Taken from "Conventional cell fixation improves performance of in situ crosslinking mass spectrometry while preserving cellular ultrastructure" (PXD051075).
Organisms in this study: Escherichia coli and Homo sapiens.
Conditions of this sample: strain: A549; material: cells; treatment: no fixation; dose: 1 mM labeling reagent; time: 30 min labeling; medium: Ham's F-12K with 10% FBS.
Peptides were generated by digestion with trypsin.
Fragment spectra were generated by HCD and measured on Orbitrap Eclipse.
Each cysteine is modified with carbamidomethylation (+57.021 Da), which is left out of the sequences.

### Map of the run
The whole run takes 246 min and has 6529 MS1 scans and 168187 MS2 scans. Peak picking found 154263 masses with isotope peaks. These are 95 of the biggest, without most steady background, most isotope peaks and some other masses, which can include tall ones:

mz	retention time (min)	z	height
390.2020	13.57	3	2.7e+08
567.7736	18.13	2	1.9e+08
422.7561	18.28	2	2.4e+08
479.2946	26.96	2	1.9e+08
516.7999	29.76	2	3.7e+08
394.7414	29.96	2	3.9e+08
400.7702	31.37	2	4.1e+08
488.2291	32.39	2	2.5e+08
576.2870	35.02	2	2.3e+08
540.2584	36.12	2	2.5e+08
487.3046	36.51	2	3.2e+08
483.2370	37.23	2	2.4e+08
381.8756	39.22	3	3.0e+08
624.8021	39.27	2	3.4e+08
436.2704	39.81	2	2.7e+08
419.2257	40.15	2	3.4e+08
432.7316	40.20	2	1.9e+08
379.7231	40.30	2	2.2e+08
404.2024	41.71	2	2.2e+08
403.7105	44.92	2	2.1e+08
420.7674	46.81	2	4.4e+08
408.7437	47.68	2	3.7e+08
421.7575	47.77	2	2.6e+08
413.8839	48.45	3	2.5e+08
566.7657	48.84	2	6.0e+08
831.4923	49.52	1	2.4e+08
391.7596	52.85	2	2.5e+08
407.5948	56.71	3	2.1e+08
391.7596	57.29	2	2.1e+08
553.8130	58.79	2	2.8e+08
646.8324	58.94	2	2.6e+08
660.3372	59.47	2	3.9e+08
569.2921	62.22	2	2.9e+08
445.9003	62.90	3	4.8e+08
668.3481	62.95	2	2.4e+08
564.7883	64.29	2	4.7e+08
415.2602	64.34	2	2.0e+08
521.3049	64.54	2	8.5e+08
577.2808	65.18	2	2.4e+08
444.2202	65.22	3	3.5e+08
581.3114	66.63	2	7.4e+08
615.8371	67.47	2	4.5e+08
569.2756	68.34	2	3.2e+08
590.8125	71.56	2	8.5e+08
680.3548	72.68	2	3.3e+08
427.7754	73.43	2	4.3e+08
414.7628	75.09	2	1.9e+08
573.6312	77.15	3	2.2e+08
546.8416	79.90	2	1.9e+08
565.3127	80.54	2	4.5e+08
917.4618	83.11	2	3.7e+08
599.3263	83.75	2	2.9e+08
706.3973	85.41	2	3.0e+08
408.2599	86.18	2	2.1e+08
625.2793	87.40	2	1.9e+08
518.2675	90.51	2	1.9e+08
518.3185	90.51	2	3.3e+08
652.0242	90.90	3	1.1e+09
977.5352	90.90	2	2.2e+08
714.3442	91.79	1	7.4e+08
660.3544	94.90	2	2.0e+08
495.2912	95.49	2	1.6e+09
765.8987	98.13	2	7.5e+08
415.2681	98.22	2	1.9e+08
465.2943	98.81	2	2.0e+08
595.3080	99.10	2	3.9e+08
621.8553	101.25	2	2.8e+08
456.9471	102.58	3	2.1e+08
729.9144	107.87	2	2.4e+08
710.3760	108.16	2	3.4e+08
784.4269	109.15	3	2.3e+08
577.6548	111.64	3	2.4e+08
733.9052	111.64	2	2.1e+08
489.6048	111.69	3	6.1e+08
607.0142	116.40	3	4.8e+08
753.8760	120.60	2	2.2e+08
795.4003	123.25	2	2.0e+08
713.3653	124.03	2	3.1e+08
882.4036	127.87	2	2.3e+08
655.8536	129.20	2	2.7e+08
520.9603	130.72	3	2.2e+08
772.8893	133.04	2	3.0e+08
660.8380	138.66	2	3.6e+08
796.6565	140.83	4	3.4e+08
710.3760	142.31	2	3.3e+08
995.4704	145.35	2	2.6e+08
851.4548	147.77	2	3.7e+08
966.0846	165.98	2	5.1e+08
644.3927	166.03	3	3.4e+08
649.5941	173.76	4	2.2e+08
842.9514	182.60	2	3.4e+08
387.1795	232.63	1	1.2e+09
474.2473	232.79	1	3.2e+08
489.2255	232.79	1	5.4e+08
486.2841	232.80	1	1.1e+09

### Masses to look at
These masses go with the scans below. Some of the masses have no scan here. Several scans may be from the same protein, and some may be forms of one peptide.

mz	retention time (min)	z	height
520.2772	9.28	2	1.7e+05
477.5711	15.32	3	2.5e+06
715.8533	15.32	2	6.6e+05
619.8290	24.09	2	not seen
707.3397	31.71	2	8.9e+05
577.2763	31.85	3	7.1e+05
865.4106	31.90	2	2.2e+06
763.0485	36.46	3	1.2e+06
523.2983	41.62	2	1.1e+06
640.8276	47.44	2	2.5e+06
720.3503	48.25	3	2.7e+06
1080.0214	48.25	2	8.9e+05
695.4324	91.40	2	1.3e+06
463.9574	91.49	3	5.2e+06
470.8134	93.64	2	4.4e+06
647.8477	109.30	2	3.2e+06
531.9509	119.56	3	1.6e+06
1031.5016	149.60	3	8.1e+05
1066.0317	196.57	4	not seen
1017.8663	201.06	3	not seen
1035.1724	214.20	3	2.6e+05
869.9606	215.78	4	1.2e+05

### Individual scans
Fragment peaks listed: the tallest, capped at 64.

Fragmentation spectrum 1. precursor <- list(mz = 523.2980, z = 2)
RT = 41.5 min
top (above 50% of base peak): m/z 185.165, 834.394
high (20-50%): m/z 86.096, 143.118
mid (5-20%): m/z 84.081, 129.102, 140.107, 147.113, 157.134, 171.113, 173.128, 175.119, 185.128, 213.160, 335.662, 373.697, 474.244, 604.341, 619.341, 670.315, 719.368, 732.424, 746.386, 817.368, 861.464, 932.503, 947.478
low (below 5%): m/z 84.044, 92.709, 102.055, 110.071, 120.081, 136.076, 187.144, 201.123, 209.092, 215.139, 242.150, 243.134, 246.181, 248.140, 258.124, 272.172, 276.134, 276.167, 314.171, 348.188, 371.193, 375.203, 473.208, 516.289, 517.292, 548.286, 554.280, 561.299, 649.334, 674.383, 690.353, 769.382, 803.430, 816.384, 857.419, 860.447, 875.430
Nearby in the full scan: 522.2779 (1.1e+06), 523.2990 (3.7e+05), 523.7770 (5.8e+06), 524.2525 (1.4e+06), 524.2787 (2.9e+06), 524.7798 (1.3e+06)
Peak labels:
84.044: imm E-H2O
84.081: imm K-NH3
86.096: imm L/I
102.055: imm E
129.102: y1-H2O
147.113: y1
157.134: a2
185.128: b2
314.171: b3
348.188: y3
619.341: y5
732.424: y6
861.464: y7
932.503: y8
Peptide call: LAELSK(prop)SNK (0.75)
Protein: Mitochondrial import inner membrane translocase subunit TIM50 (TIMM50, Q3ZCQ8), if the peptide is right

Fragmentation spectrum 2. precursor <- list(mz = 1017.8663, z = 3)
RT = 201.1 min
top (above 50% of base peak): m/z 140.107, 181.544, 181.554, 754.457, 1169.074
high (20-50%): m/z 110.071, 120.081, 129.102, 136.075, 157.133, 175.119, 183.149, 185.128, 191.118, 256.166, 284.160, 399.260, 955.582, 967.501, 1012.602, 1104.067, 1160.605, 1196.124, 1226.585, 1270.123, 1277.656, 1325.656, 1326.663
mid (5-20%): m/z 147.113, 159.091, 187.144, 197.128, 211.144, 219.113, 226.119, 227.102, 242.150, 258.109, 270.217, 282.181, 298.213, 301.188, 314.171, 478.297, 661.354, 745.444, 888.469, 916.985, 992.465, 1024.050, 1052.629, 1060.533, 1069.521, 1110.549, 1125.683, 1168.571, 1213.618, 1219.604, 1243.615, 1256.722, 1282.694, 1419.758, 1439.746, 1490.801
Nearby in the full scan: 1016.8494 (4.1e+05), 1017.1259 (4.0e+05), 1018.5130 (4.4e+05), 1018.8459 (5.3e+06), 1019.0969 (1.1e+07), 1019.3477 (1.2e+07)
Peak labels:
110.071: imm H
136.075: imm Y
157.133: a2
175.119: y1
185.128: b2
242.150: internal-GLA
256.166: b3
298.213: internal-LAL
314.171: internal-ALE
661.354: b6
754.457: y6
888.469: y16^2
916.985: y17^2
967.501: y18^2
1024.050: y19^2
1104.067: y20^2
1160.605: y21^2
1196.124: y22^2
1277.656: y23^2
1282.694: y11
1419.758: y12
1490.801: y13
Peptide call: ALALEYALCLTGDGLAHLQATDPQQLLR (0.99)
Protein: Endoplasmic reticulum transmembrane helix translocase (ATP13A1, Q9HD20)

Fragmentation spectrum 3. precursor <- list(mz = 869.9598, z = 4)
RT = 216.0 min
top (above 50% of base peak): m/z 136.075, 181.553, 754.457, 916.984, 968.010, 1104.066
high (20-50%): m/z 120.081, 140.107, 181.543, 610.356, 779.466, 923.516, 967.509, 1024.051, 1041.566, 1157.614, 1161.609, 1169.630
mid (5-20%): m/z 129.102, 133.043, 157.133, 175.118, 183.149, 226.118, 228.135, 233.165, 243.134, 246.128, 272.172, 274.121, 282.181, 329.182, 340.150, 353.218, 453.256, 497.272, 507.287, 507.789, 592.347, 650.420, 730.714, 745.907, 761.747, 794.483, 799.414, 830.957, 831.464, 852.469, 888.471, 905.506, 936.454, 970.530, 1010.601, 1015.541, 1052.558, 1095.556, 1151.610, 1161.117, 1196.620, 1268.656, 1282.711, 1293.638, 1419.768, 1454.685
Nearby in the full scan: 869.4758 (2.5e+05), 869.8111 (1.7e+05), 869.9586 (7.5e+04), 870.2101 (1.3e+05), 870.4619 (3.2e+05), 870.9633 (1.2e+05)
Relative to scan 2, this peptide measures about 425.23 Da heavier. Shared peaks include scan 2's y6, y11, y12, y16^2, y17^2, y18^2, y19^2 and y20^2. Shifted by that mass: scan 2's b2 to 610.356 (b6 here).
Peak labels:
133.043: imm C(cam)
136.075: imm Y
175.118: y1
226.118: internal-PQ
243.134: internal-LE
246.128: internal-LC-CO
274.121: internal-LC
282.181: internal-PK(prop)
353.218: internal-PK(prop)A
453.256: b9-H2O^2
497.272: b5
592.347: b6-H2O
610.356: b6
650.420: internal-PK(prop)ALAL
745.907: y13^2
754.457: y6
794.483: b8
830.957: y15^2
831.464: y15^2+i
888.471: y16^2
905.506: b9-H2O
916.984: y17^2
923.516: b9
967.509: y18^2
968.010: y18^2+i
970.530: y8
1015.541: y19-NH3^2
1024.051: y19^2
1041.566: y9
1095.556: y20-NH3^2
1104.066: y20^2
1151.610: y10-H2O
1157.614: b11
1169.630: y10
1268.656: y23-H2O^2
1282.711: y11
1419.768: y12
Peptide call: GSPK(prop)ALALEYALCLTGDGLAHLQATDPQQLLR (0.90)
Protein: Endoplasmic reticulum transmembrane helix translocase (ATP13A1, Q9HD20)

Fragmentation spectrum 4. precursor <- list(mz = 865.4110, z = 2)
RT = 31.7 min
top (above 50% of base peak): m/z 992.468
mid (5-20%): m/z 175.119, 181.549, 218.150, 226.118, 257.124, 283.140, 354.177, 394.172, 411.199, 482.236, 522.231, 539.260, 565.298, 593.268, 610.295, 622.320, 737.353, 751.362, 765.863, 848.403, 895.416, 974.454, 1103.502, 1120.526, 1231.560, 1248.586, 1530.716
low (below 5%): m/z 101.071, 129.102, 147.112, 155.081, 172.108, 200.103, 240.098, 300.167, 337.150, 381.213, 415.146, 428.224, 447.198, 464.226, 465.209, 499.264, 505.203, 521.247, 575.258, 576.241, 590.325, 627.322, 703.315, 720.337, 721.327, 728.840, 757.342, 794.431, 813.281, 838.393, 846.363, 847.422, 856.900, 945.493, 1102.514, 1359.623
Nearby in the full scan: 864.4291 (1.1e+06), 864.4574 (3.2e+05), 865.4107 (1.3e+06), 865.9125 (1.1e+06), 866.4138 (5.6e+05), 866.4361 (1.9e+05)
Peak labels:
101.071: imm Q
129.102: y1-H2O
147.112: y1
155.081: internal-GP
172.108: a2
200.103: b2
218.150: y2
226.118: internal-PQ
240.098: b3-NH3
257.124: b3
283.140: internal-QGP
337.150: b4-NH3
354.177: b4
381.213: y3
411.199: internal-QGPQ
464.226: b5-H2O
465.209: b5-NH3
482.236: b5
565.298: y5
593.268: b6-NH3
610.295: b6
622.320: y6
720.337: b7-H2O
721.327: b7-NH3
728.840: y14-NH3^2
737.353: y14^2
751.362: y7
757.342: y15-NH3^2
765.863: y15^2
838.393: y8
856.900: precursor-NH3^2
895.416: y9
974.454: y10-H2O
992.468: y10
1102.514: y11-H2O
1103.502: y11-NH3
1120.526: y11
1231.560: y12-NH3
1248.586: y12
1359.623: y13-NH3
1530.716: y15
Peptide call: AQGPQQQPGSEGPSYAK (0.99)
Protein: Mitochondrial import inner membrane translocase subunit TIM50 (TIMM50, Q3ZCQ8)

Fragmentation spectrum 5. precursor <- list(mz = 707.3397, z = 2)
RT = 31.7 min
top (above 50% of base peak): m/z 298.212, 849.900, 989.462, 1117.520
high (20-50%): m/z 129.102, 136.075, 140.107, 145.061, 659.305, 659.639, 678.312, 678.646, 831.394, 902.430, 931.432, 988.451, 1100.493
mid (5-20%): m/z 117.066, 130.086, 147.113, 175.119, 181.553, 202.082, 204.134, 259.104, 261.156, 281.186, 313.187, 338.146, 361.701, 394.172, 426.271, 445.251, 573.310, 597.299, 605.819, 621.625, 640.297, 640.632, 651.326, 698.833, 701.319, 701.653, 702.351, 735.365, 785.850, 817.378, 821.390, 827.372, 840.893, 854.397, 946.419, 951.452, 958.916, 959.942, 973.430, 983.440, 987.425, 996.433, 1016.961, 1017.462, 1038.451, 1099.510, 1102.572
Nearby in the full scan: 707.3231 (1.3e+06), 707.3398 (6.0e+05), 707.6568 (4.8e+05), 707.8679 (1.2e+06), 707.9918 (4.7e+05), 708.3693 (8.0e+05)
Peak labels:
175.119: y1
338.146: b3-NH3
597.299: b5
817.378: y6
854.397: b7
946.419: y7
983.440: b8
Peptide call: (pyro)-QSRLEQEEQQR (0.90)
Protein: Mitochondrial import inner membrane translocase subunit TIM50 (TIMM50, Q3ZCQ8)

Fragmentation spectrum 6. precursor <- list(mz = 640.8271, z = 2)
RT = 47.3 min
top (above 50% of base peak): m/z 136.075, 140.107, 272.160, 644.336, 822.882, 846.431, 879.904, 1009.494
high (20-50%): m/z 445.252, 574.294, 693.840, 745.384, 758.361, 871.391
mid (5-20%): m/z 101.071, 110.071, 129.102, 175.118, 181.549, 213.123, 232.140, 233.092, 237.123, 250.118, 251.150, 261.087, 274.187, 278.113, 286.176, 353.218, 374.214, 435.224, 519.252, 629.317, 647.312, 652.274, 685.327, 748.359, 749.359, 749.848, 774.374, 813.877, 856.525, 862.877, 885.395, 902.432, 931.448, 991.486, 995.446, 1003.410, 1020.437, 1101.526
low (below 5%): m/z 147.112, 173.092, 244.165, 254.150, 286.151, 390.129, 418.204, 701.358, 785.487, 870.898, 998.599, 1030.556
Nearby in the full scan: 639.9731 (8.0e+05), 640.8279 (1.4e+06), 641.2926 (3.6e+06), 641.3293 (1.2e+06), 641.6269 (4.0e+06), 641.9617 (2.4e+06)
Peak labels:
136.075: imm Y
175.118: y1
244.165: a2
254.150: b2-H2O
272.160: b2
274.187: y2
435.224: b3
644.336: y6
745.384: y7
846.431: y8
991.486: y9-H2O
1009.494: y9
Peptide call: SK(prop)YTTPSGEVR (0.90)
Protein: Puromycin-sensitive aminopeptidase (NPEPPS, P55786) (or a close relative)

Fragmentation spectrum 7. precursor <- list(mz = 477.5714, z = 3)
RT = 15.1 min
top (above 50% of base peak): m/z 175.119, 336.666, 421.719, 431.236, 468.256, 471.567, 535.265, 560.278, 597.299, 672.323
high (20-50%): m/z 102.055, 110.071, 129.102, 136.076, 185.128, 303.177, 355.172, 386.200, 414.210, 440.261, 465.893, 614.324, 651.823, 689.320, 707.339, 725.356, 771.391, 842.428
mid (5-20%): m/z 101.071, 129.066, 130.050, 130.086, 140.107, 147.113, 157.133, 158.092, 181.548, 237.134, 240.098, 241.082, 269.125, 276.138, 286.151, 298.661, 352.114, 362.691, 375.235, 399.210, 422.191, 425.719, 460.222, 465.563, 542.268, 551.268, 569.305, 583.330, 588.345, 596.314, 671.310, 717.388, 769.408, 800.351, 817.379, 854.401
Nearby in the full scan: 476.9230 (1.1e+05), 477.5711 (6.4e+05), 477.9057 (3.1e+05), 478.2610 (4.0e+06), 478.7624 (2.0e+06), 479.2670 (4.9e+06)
Against scan 5, the neutral mass is about 17.03 Da heavier. The peaks in common include scan 5's y1 and y6. Moved by the same mass: that scan's b5 to 614.324.
Peak labels:
101.071: a1
102.055: imm E
158.092: y1-NH3
175.119: y1
286.151: y2-NH3
298.661: b5-H2O^2
303.177: y2
355.172: b3-NH3
362.691: b6-H2O^2
414.210: y3-NH3
431.236: y3
468.256: b4-NH3
471.567: precursor-H2O^3
542.268: y4-H2O
560.278: y4
596.314: b5-H2O
597.299: b5-NH3
614.324: b5
651.823: y10^2
671.310: y5-H2O
689.320: y5
725.356: b6-NH3
800.351: y6-NH3
817.379: y6
854.401: b7-NH3
Peptide call: QSRLEQEEQQR (0.99)
Protein: Mitochondrial import inner membrane translocase subunit TIM50 (TIMM50, Q3ZCQ8)
Probably mixed in: IAVHCTVR (2+, m/z 478.26): b2 185.128, y3 375.235, y4 535.265, y5 672.323, y6 771.391, y7 842.428

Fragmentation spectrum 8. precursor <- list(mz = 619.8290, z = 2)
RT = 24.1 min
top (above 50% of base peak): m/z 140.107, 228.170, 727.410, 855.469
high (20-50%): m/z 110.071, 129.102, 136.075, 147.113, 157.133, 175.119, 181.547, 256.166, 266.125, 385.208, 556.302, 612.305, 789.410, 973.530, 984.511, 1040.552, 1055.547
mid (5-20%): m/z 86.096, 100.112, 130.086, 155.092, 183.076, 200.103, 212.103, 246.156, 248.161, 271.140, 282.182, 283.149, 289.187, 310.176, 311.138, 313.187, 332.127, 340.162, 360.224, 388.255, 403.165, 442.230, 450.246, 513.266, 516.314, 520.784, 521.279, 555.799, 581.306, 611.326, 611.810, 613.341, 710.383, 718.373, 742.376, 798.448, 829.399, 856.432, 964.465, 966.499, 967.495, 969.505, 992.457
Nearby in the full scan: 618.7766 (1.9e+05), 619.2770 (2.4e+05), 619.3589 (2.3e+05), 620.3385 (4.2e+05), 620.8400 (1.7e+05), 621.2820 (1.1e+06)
Peak labels:
86.096: imm L/I
110.071: imm H
175.119: y1
246.156: y2
266.125: b3
450.246: b4
521.279: b5
555.799: y9^2
556.302: y9^2+i
718.373: y6
789.410: y7
973.530: y8
Peptide call: AGHK(prop)ATLEEAR (0.90)
Protein: Puromycin-sensitive aminopeptidase (NPEPPS, P55786)

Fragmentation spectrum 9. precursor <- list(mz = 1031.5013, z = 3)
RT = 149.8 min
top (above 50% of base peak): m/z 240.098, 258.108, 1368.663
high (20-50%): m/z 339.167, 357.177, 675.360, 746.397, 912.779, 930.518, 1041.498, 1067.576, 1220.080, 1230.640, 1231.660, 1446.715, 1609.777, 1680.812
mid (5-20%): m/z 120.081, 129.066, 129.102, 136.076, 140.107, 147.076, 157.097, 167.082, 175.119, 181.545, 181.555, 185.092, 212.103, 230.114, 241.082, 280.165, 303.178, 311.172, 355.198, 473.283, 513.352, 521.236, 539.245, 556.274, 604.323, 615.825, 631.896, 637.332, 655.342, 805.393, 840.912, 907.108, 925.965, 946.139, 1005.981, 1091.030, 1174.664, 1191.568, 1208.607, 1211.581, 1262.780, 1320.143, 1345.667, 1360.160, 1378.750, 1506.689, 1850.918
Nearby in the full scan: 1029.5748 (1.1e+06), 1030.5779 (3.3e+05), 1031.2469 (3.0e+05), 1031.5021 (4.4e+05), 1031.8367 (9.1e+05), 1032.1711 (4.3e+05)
Peak labels:
129.066: internal-GA
136.076: imm Y
157.097: internal-PS-CO
167.082: internal-PS-H2O
175.119: y1
185.092: internal-PS
230.114: a2
240.098: b2-H2O
241.082: b2-NH3
258.108: b2
303.178: y3
339.167: b3-H2O
355.198: internal-PSLG
357.177: b3
473.283: y5
556.274: internal-PSLGSN
604.323: y6
615.825: y11^2
675.360: y7
746.397: y8
805.393: y14^2
840.912: y15^2
912.779: y26^3
925.965: y17^2
930.518: y9
1005.981: y18^2
1041.498: y19^2
1067.576: y10
1091.030: y20^2
1191.568: y22^2
1220.080: y23^2
1230.640: y11
1320.143: y25^2
1345.667: y12
1360.160: y26-NH3^2
1368.663: y26^2
1446.715: y13
1609.777: y14
1680.812: y15
1850.918: y17
Peptide call: EQVPSLGSNVACGLAYTDYHK(prop)AAMGLGAR (0.90)
Protein: 2-hydroxyacyl-CoA lyase 2 (ILVBL, A1L0T0)

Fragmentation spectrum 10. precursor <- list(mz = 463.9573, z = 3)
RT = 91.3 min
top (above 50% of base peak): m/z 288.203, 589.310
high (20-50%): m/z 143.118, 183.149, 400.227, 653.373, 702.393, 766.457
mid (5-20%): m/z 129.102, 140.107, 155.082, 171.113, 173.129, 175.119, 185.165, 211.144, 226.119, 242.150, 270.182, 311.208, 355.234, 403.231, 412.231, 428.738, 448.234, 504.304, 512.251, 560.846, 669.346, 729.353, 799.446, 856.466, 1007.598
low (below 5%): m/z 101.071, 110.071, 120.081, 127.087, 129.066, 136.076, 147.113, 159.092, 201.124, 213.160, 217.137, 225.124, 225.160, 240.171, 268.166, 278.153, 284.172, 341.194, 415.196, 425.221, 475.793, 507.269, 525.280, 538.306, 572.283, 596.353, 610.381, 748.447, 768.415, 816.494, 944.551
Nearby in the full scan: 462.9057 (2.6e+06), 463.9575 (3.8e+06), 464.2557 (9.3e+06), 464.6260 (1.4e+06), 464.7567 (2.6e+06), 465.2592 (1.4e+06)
Peak labels:
110.071: imm H
129.102: y1-H2O
143.118: a2
147.113: y1
171.113: b2
270.182: b3
284.172: y2
341.194: y3
355.234: internal-LGK(prop)
412.231: y4
475.793: y8^2
504.304: y9^2
560.846: y10^2
596.353: y5
610.381: y11^2
653.373: y6
766.457: y7
1007.598: y9
Peptide call: GLVLGK(prop)LGK(prop)AGHK (0.90)
Protein: Puromycin-sensitive aminopeptidase (NPEPPS, P55786)

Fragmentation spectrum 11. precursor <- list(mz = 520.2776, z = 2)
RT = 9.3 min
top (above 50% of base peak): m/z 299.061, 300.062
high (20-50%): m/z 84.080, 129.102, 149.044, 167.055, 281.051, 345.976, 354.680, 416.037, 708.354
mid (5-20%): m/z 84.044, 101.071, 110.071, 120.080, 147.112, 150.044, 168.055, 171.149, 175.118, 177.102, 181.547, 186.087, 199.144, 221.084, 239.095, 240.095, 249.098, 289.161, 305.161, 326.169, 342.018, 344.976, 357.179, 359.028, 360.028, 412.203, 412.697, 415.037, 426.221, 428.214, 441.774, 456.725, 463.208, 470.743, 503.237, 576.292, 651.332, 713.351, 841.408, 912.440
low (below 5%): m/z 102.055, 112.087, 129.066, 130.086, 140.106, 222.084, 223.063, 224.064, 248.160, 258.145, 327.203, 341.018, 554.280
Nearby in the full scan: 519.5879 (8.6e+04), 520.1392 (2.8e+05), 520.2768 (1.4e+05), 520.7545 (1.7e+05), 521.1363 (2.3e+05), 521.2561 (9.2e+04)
Peak labels:
84.044: imm Q-NH3
101.071: imm Q
110.071: imm H
112.087: imm R-NH3
171.149: a2
175.118: y1
199.144: b2
327.203: b3
357.179: y5^2
412.697: y6-NH3^2
463.208: y3
470.743: y7^2
576.292: y4
713.351: y5
841.408: y6
Peptide call: VVQHLCQR (0.99)
Protein: Protein THEM6 (THEM6, Q8WUY1)
Probably mixed in: GAGFGPQHNR (2+, m/z 520.75): b2 129.066, b3 186.087, y2 289.161, y3 426.221, y4 554.280, y5 651.332, y6 708.354, y8 912.440

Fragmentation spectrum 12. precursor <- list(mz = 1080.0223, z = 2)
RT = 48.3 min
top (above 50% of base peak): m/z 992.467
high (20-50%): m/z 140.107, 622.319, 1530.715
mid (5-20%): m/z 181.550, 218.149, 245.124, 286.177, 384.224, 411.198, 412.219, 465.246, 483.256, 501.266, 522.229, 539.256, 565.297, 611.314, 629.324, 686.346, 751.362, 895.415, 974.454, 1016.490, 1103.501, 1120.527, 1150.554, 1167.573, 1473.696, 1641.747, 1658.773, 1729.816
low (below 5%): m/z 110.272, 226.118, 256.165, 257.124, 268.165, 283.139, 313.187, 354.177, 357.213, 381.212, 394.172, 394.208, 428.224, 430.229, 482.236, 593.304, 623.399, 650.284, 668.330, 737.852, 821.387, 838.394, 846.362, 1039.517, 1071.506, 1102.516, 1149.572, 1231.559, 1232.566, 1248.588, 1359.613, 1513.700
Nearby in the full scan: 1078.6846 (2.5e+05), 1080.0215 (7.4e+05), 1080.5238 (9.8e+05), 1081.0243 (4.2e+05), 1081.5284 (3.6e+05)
Against scan 4, the neutral mass is about 429.22 Da heavier. The peaks in common include that scan's y6, y7, y8, y9, y10, y11, y12 and y15. Shifted by that mass: scan 4's b2 to 629.324 (b6 here), b3 to 686.346 (b7 here), b6 to 1039.517 (b10 here).
Peak labels:
218.149: y2
226.118: internal-PQ
256.165: internal-K(prop)A
257.124: internal-QQ
268.165: internal-TK(prop)-H2O
283.139: internal-QGP
286.177: internal-TK(prop)
354.177: internal-PQQ
357.213: internal-TK(prop)A
381.212: y3
384.224: internal-K(prop)AQ
411.198: internal-QGPQ
412.219: b4-H2O
430.229: b4
482.236: internal-PQQQ
483.256: b5-H2O
501.266: b5
565.297: y5
611.314: b6-H2O
622.319: y6
629.324: b6
668.330: b7-H2O
686.346: b7
751.362: y7
838.394: y8
895.415: y9
974.454: y10-H2O
992.467: y10
1039.517: b10
1071.506: precursor-NH3^2
1102.516: y11-H2O
1103.501: y11-NH3
1120.527: y11
1149.572: b11-H2O
1150.554: b11-NH3
1167.573: b11
1231.559: y12-NH3
1232.566: y12-NH3+i
1248.588: y12
1359.613: y13-NH3
1473.696: y14
1513.700: y15-NH3
1530.715: y15
1641.747: y16-NH3
1658.773: y16
1729.816: y17
Peptide call: GSTK(prop)AQGPQQQPGSEGPSYAK (0.90)
Protein: Mitochondrial import inner membrane translocase subunit TIM50 (TIMM50, Q3ZCQ8)

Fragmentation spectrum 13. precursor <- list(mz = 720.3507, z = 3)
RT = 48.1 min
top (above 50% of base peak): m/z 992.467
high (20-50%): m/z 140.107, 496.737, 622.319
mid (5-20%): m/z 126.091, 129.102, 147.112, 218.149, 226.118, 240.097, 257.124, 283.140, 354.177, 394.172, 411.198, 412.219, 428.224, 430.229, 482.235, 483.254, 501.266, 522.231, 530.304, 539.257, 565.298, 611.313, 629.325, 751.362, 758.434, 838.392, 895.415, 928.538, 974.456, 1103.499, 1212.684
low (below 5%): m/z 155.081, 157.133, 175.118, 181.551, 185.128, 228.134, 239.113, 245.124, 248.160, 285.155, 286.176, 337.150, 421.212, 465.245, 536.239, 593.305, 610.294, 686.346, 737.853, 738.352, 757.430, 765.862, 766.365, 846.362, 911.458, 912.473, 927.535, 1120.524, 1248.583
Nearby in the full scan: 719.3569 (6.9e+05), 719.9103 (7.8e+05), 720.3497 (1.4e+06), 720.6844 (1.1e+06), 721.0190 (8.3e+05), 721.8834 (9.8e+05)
Same neutral mass as scan 12, in a different charge state and at about the same time. The peaks in common include that scan's y5, y6, y7, y8, y9, y10, y11 and y12.
Peak labels:
129.102: y1-H2O
147.112: y1
155.081: internal-GP
218.149: y2
226.118: internal-PQ
257.124: internal-QQ
283.140: internal-QGP
286.176: internal-TK(prop)
354.177: internal-PQQ
411.198: internal-QGPQ
412.219: b4-H2O
430.229: b4
482.235: internal-PQQQ
483.254: b5-H2O
496.737: y10^2
501.266: b5
565.298: y5
611.313: b6-H2O
622.319: y6
629.325: b6
686.346: b7
751.362: y7
765.862: y15^2
766.365: b8-NH3
838.392: y8
895.415: y9
911.458: b9
974.456: y10-H2O
992.467: y10
1103.499: y11-NH3
1120.524: y11
1248.583: y12
Peptide call: GSTK(prop)AQGPQQQPGSEGPSYAK (0.90)
Protein: Mitochondrial import inner membrane translocase subunit TIM50 (TIMM50, Q3ZCQ8)

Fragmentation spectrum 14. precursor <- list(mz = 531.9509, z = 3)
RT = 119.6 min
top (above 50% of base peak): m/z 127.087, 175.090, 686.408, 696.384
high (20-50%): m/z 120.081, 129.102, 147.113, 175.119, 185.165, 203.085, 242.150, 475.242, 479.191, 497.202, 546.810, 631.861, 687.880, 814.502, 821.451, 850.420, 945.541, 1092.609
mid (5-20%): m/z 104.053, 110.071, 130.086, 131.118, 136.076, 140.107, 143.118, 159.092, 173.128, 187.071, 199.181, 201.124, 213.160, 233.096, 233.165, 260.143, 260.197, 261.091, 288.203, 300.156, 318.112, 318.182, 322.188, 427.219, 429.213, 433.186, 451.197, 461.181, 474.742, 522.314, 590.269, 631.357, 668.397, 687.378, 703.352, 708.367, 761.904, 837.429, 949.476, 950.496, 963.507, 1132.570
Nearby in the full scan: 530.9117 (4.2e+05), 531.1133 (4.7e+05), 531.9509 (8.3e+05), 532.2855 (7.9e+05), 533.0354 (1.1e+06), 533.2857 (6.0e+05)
Peak labels:
104.053: imm M
120.081: imm F
129.102: y1-H2O
130.086: y1-NH3
147.113: y1
175.090: a2
187.071: internal-EG
203.085: b2
233.096: internal-ME-CO
260.143: internal-MK
260.197: y2
261.091: internal-ME
300.156: internal-EGI
318.112: internal-MEG
318.182: internal-GIF
427.219: internal-PSEL
546.810: y9^2
631.861: y11^2
668.397: y6-H2O
686.408: y6
687.378: y12-H2O^2
687.880: y12-H2O^2+i
696.384: y12^2
761.904: y13^2
814.502: y7
945.541: y8
1092.609: y9
Peptide call: AMEGIFMKPSELLK (0.99)
Protein: Stromal cell-derived factor 2 (SDF2, Q99470)

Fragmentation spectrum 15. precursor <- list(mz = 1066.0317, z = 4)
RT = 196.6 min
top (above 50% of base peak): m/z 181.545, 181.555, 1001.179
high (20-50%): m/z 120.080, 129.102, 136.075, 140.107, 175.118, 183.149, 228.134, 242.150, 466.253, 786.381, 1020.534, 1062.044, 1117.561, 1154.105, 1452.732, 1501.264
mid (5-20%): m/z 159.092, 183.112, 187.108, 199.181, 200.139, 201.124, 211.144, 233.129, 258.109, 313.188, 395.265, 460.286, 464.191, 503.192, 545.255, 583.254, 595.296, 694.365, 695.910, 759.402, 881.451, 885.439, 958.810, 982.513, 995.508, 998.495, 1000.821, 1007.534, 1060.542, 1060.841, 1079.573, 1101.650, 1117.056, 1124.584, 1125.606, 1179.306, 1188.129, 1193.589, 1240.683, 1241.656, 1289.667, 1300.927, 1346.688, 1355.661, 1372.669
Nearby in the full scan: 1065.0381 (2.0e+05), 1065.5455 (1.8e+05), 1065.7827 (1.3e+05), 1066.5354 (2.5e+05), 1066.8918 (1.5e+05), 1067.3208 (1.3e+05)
Peak labels:
120.080: imm F
136.075: imm Y
159.092: imm W
175.118: y1
313.188: b3
466.253: y4
595.296: y5
694.365: y6
1117.056: y21^2
1117.561: y21^2+i
1124.584: y10-H2O
1241.656: y11
Peptide call: ALQAYK(prop)LDPQCWGVNVQPYSGSPANFAVYTALVEPHGR selected as M+1 (0.40)
Protein: Serine hydroxymethyltransferase, cytosolic (SHMT1, P34896), if the peptide is right

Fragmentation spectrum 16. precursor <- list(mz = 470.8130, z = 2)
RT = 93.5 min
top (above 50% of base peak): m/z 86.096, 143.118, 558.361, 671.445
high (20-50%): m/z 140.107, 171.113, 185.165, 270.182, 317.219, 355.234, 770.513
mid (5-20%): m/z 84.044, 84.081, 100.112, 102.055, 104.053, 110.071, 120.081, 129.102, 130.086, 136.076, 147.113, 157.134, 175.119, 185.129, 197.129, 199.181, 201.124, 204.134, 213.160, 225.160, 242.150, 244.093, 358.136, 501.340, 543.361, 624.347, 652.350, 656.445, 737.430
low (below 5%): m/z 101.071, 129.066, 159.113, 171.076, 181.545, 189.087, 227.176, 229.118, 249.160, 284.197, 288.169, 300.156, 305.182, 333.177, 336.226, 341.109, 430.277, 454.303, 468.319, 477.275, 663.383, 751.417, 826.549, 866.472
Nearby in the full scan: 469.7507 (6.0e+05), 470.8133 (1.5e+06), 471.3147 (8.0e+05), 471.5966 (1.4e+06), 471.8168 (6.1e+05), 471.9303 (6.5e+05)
Compared with scan 10, this peptide measures about 449.24 Da lighter. Recurring here: that scan's b2, b3 and y1. Shifted by that mass, divided by the ion's charge: scan 10's y6 to 204.134 (y2 here), y7 to 317.219 (y3 here), y9 to 558.361 (y5 here), y10^2 to 336.226 (y6^2 here).
Peak labels:
84.081: imm K-NH3
86.096: imm L/I
129.102: y1-H2O
130.086: y1-NH3
143.118: a2
147.113: y1
171.113: b2
185.165: internal-LV-CO
204.134: y2
213.160: internal-LV
242.150: internal-GK(prop)
270.182: b3
317.219: y3
336.226: y6^2
355.234: internal-LGK(prop)
454.303: internal-VLGK(prop)
468.319: internal-LGK(prop)L
501.340: y4
558.361: y5
671.445: y6
770.513: y7
Peptide call: GLVLGK(prop)LGK (0.90)
Protein: Puromycin-sensitive aminopeptidase (NPEPPS, P55786)

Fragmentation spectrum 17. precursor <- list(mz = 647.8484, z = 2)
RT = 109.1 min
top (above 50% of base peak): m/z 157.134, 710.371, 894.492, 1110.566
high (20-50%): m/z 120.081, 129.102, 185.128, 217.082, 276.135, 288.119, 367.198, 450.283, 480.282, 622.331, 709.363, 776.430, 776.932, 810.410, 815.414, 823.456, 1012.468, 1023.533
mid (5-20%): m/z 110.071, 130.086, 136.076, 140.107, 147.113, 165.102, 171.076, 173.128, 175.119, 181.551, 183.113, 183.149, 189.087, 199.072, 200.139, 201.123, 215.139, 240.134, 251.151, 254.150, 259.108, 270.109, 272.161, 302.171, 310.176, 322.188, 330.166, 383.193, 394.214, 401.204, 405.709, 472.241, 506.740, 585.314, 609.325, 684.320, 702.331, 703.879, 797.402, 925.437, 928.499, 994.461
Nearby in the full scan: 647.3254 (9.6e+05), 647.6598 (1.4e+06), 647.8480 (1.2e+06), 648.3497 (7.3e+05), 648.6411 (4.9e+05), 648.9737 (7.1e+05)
Peak labels:
129.102: y1-H2O
130.086: y1-NH3
136.076: imm Y
147.113: y1
157.134: a2
173.128: internal-LS-CO
183.113: internal-LS-H2O
185.128: b2
201.123: internal-LS
215.139: internal-LT
254.150: b3-H2O
270.109: internal-SEA-H2O
272.161: b3
288.119: internal-SEA
310.176: y2
367.198: y3
383.193: b4-H2O
401.204: b4
472.241: b5
480.282: y4
609.325: y5
710.371: y6
797.402: b8-H2O
815.414: b8
823.456: y7
894.492: y8
928.499: b9
1023.533: y9
1110.566: y10
Peptide call: ALSEALTELGYK (0.99)
Protein: Serine hydroxymethyltransferase, cytosolic (SHMT1, P34896)
Probably mixed in: TDLEKDIISDTSGDFRK (3+, m/z 647.33): b2 217.082, b3 330.166, y3 450.283, y5 622.331, b6 702.331, y6 709.363, y7 810.410, y8 925.437, y9 1012.468

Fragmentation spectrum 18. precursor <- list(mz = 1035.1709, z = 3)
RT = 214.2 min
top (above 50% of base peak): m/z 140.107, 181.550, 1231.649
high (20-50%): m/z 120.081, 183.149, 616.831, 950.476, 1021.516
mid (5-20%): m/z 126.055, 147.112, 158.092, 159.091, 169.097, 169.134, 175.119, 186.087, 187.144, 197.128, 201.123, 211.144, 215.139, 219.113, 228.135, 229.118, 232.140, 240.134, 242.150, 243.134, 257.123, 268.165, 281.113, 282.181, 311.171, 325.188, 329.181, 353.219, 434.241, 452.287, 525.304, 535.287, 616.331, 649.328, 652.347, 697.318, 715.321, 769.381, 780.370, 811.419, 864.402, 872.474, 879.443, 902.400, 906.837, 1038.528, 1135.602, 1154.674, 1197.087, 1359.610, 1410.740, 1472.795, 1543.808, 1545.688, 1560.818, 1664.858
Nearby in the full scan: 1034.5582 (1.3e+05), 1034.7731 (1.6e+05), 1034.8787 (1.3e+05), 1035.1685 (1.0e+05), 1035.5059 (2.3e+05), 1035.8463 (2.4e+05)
Peak labels:
147.112: y1
158.092: a2
159.091: imm W
186.087: b2
242.150: internal-AAV
257.123: b3
282.181: internal-PIA
311.171: internal-SGK(prop)-H2O
329.181: internal-SGK(prop)
353.219: internal-PIAA
434.241: y3
452.287: internal-GK(prop)PI
535.287: y4
616.331: y11^2
649.328: y5
697.318: b7-H2O
715.321: b7
780.370: y6
879.443: y7
950.476: y8
1021.516: y9
1231.649: y11
1359.610: b12
1472.795: y13
Peptide call: NAATEDLWESLENASGK(prop)PIAAVMNTWTK (0.90)
Protein: Puromycin-sensitive aminopeptidase (NPEPPS, P55786)

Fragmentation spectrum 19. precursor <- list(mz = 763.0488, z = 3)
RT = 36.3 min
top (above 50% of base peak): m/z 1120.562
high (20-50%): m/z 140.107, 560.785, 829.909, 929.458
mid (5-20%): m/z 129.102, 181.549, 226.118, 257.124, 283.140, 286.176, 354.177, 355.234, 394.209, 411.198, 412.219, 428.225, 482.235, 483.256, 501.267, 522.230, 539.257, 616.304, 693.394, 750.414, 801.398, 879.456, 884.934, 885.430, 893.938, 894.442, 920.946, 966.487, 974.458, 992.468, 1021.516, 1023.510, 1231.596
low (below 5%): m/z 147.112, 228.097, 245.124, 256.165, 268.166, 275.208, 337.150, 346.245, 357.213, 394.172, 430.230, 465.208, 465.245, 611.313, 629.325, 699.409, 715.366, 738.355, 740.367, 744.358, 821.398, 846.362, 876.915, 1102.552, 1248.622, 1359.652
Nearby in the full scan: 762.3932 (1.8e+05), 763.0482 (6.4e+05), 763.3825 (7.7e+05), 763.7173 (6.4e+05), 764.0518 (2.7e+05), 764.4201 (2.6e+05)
Compared with scan 13, this peptide measures about 128.09 Da heavier. Recurring here: that scan's b4, b5, b6 and y1. Moved by the same mass: that scan's y2 to 346.245 (y3 here), y5 to 693.394 (y6 here), y6 to 750.414 (y7 here), y7 to 879.456 (y8 here), y8 to 966.487 (y9 here).
Peak labels:
129.102: y1-H2O
147.112: y1
226.118: internal-PQ
228.097: b3-H2O
256.165: internal-K(prop)A
257.124: internal-QQ
268.166: internal-TK(prop)-H2O
275.208: y2
283.140: internal-QGP
286.176: internal-TK(prop)
346.245: y3
354.177: internal-PQQ
357.213: internal-TK(prop)A
411.198: internal-QGPQ
412.219: b4-H2O
430.230: b4
482.235: internal-PQQQ
483.256: b5-H2O
501.267: b5
560.785: y11^2
611.313: b6-H2O
616.304: y12-NH3^2
629.325: b6
693.394: y6
744.358: y14-NH3^2
750.414: y7
801.398: y15^2
821.398: y16-NH3^2
829.909: y16^2
879.456: y8
884.934: y17-H2O^2
885.430: y17-NH3^2
893.938: y17^2
894.442: y17^2+i
920.946: y18-NH3^2
929.458: y18^2
966.487: y9
1021.516: y19^2
1023.510: y10
1102.552: y11-H2O
1120.562: y11
1231.596: y12-NH3
1248.622: y12
1359.652: y13-NH3
Peptide call: GSTK(prop)AQGPQQQPGSEGPSYAKK (0.90)
Protein: Mitochondrial import inner membrane translocase subunit TIM50 (TIMM50, Q3ZCQ8)

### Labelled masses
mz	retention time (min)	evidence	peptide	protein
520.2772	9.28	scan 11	VVQHLCQR	THEM6
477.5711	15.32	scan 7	QSRLEQEEQQR	TIMM50
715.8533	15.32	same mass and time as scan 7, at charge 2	QSRLEQEEQQR	TIMM50
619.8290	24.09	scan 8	AGHK(prop)ATLEEAR	NPEPPS
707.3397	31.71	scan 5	(pyro)-QSRLEQEEQQR	TIMM50
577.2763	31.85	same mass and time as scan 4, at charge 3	AQGPQQQPGSEGPSYAK	TIMM50
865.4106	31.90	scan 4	AQGPQQQPGSEGPSYAK	TIMM50
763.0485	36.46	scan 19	GSTK(prop)AQGPQQQPGSEGPSYAKK	TIMM50
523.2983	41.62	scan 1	LAELSK(prop)SNK (uncertain)	TIMM50, if the peptide is right
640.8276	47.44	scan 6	SK(prop)YTTPSGEVR	NPEPPS (or a close relative)
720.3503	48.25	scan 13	GSTK(prop)AQGPQQQPGSEGPSYAK	TIMM50
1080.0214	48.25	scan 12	GSTK(prop)AQGPQQQPGSEGPSYAK	TIMM50
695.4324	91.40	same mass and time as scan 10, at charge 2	GLVLGK(prop)LGK(prop)AGHK	NPEPPS
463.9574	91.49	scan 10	GLVLGK(prop)LGK(prop)AGHK	NPEPPS
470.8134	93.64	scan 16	GLVLGK(prop)LGK	NPEPPS
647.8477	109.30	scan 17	ALSEALTELGYK	SHMT1
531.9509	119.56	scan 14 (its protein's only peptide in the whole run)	AMEGIFMKPSELLK	SDF2 (rests on one peptide)
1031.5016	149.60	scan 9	EQVPSLGSNVACGLAYTDYHK(prop)AAMGLGAR	ILVBL
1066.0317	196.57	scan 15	ALQAYK(prop)LDPQCWGVNVQPYSGSPANFAVYTALVEPHGR selected as M+1 (only a guess)	SHMT1, if the peptide is right
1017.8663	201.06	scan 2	ALALEYALCLTGDGLAHLQATDPQQLLR	ATP13A1
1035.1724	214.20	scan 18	NAATEDLWESLENASGK(prop)PIAAVMNTWTK	NPEPPS
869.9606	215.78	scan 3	GSPK(prop)ALALEYALCLTGDGLAHLQATDPQQLLR	ATP13A1

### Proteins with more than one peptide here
- Scans 2 and 3: 2 peptides of Endoplasmic reticulum transmembrane helix translocase (ATP13A1, Q9HD20). These scans cover residues 798-829 of its 1204 residues.
- Scans 4, 5, 7, 12, 13 and 19: 4 peptides of Mitochondrial import inner membrane translocase subunit TIM50 (TIMM50, Q3ZCQ8). These scans cover residues 44-65 and 315-325 of its 353 residues. Scan 1 may belong here too.
- Scans 6, 8, 10, 16 and 18: 5 peptides of Puromycin-sensitive aminopeptidase (NPEPPS, P55786). These scans cover residues 162-172, 472-499 and 707-726 of its 919 residues. 1 of the peptides could also come from a close relative.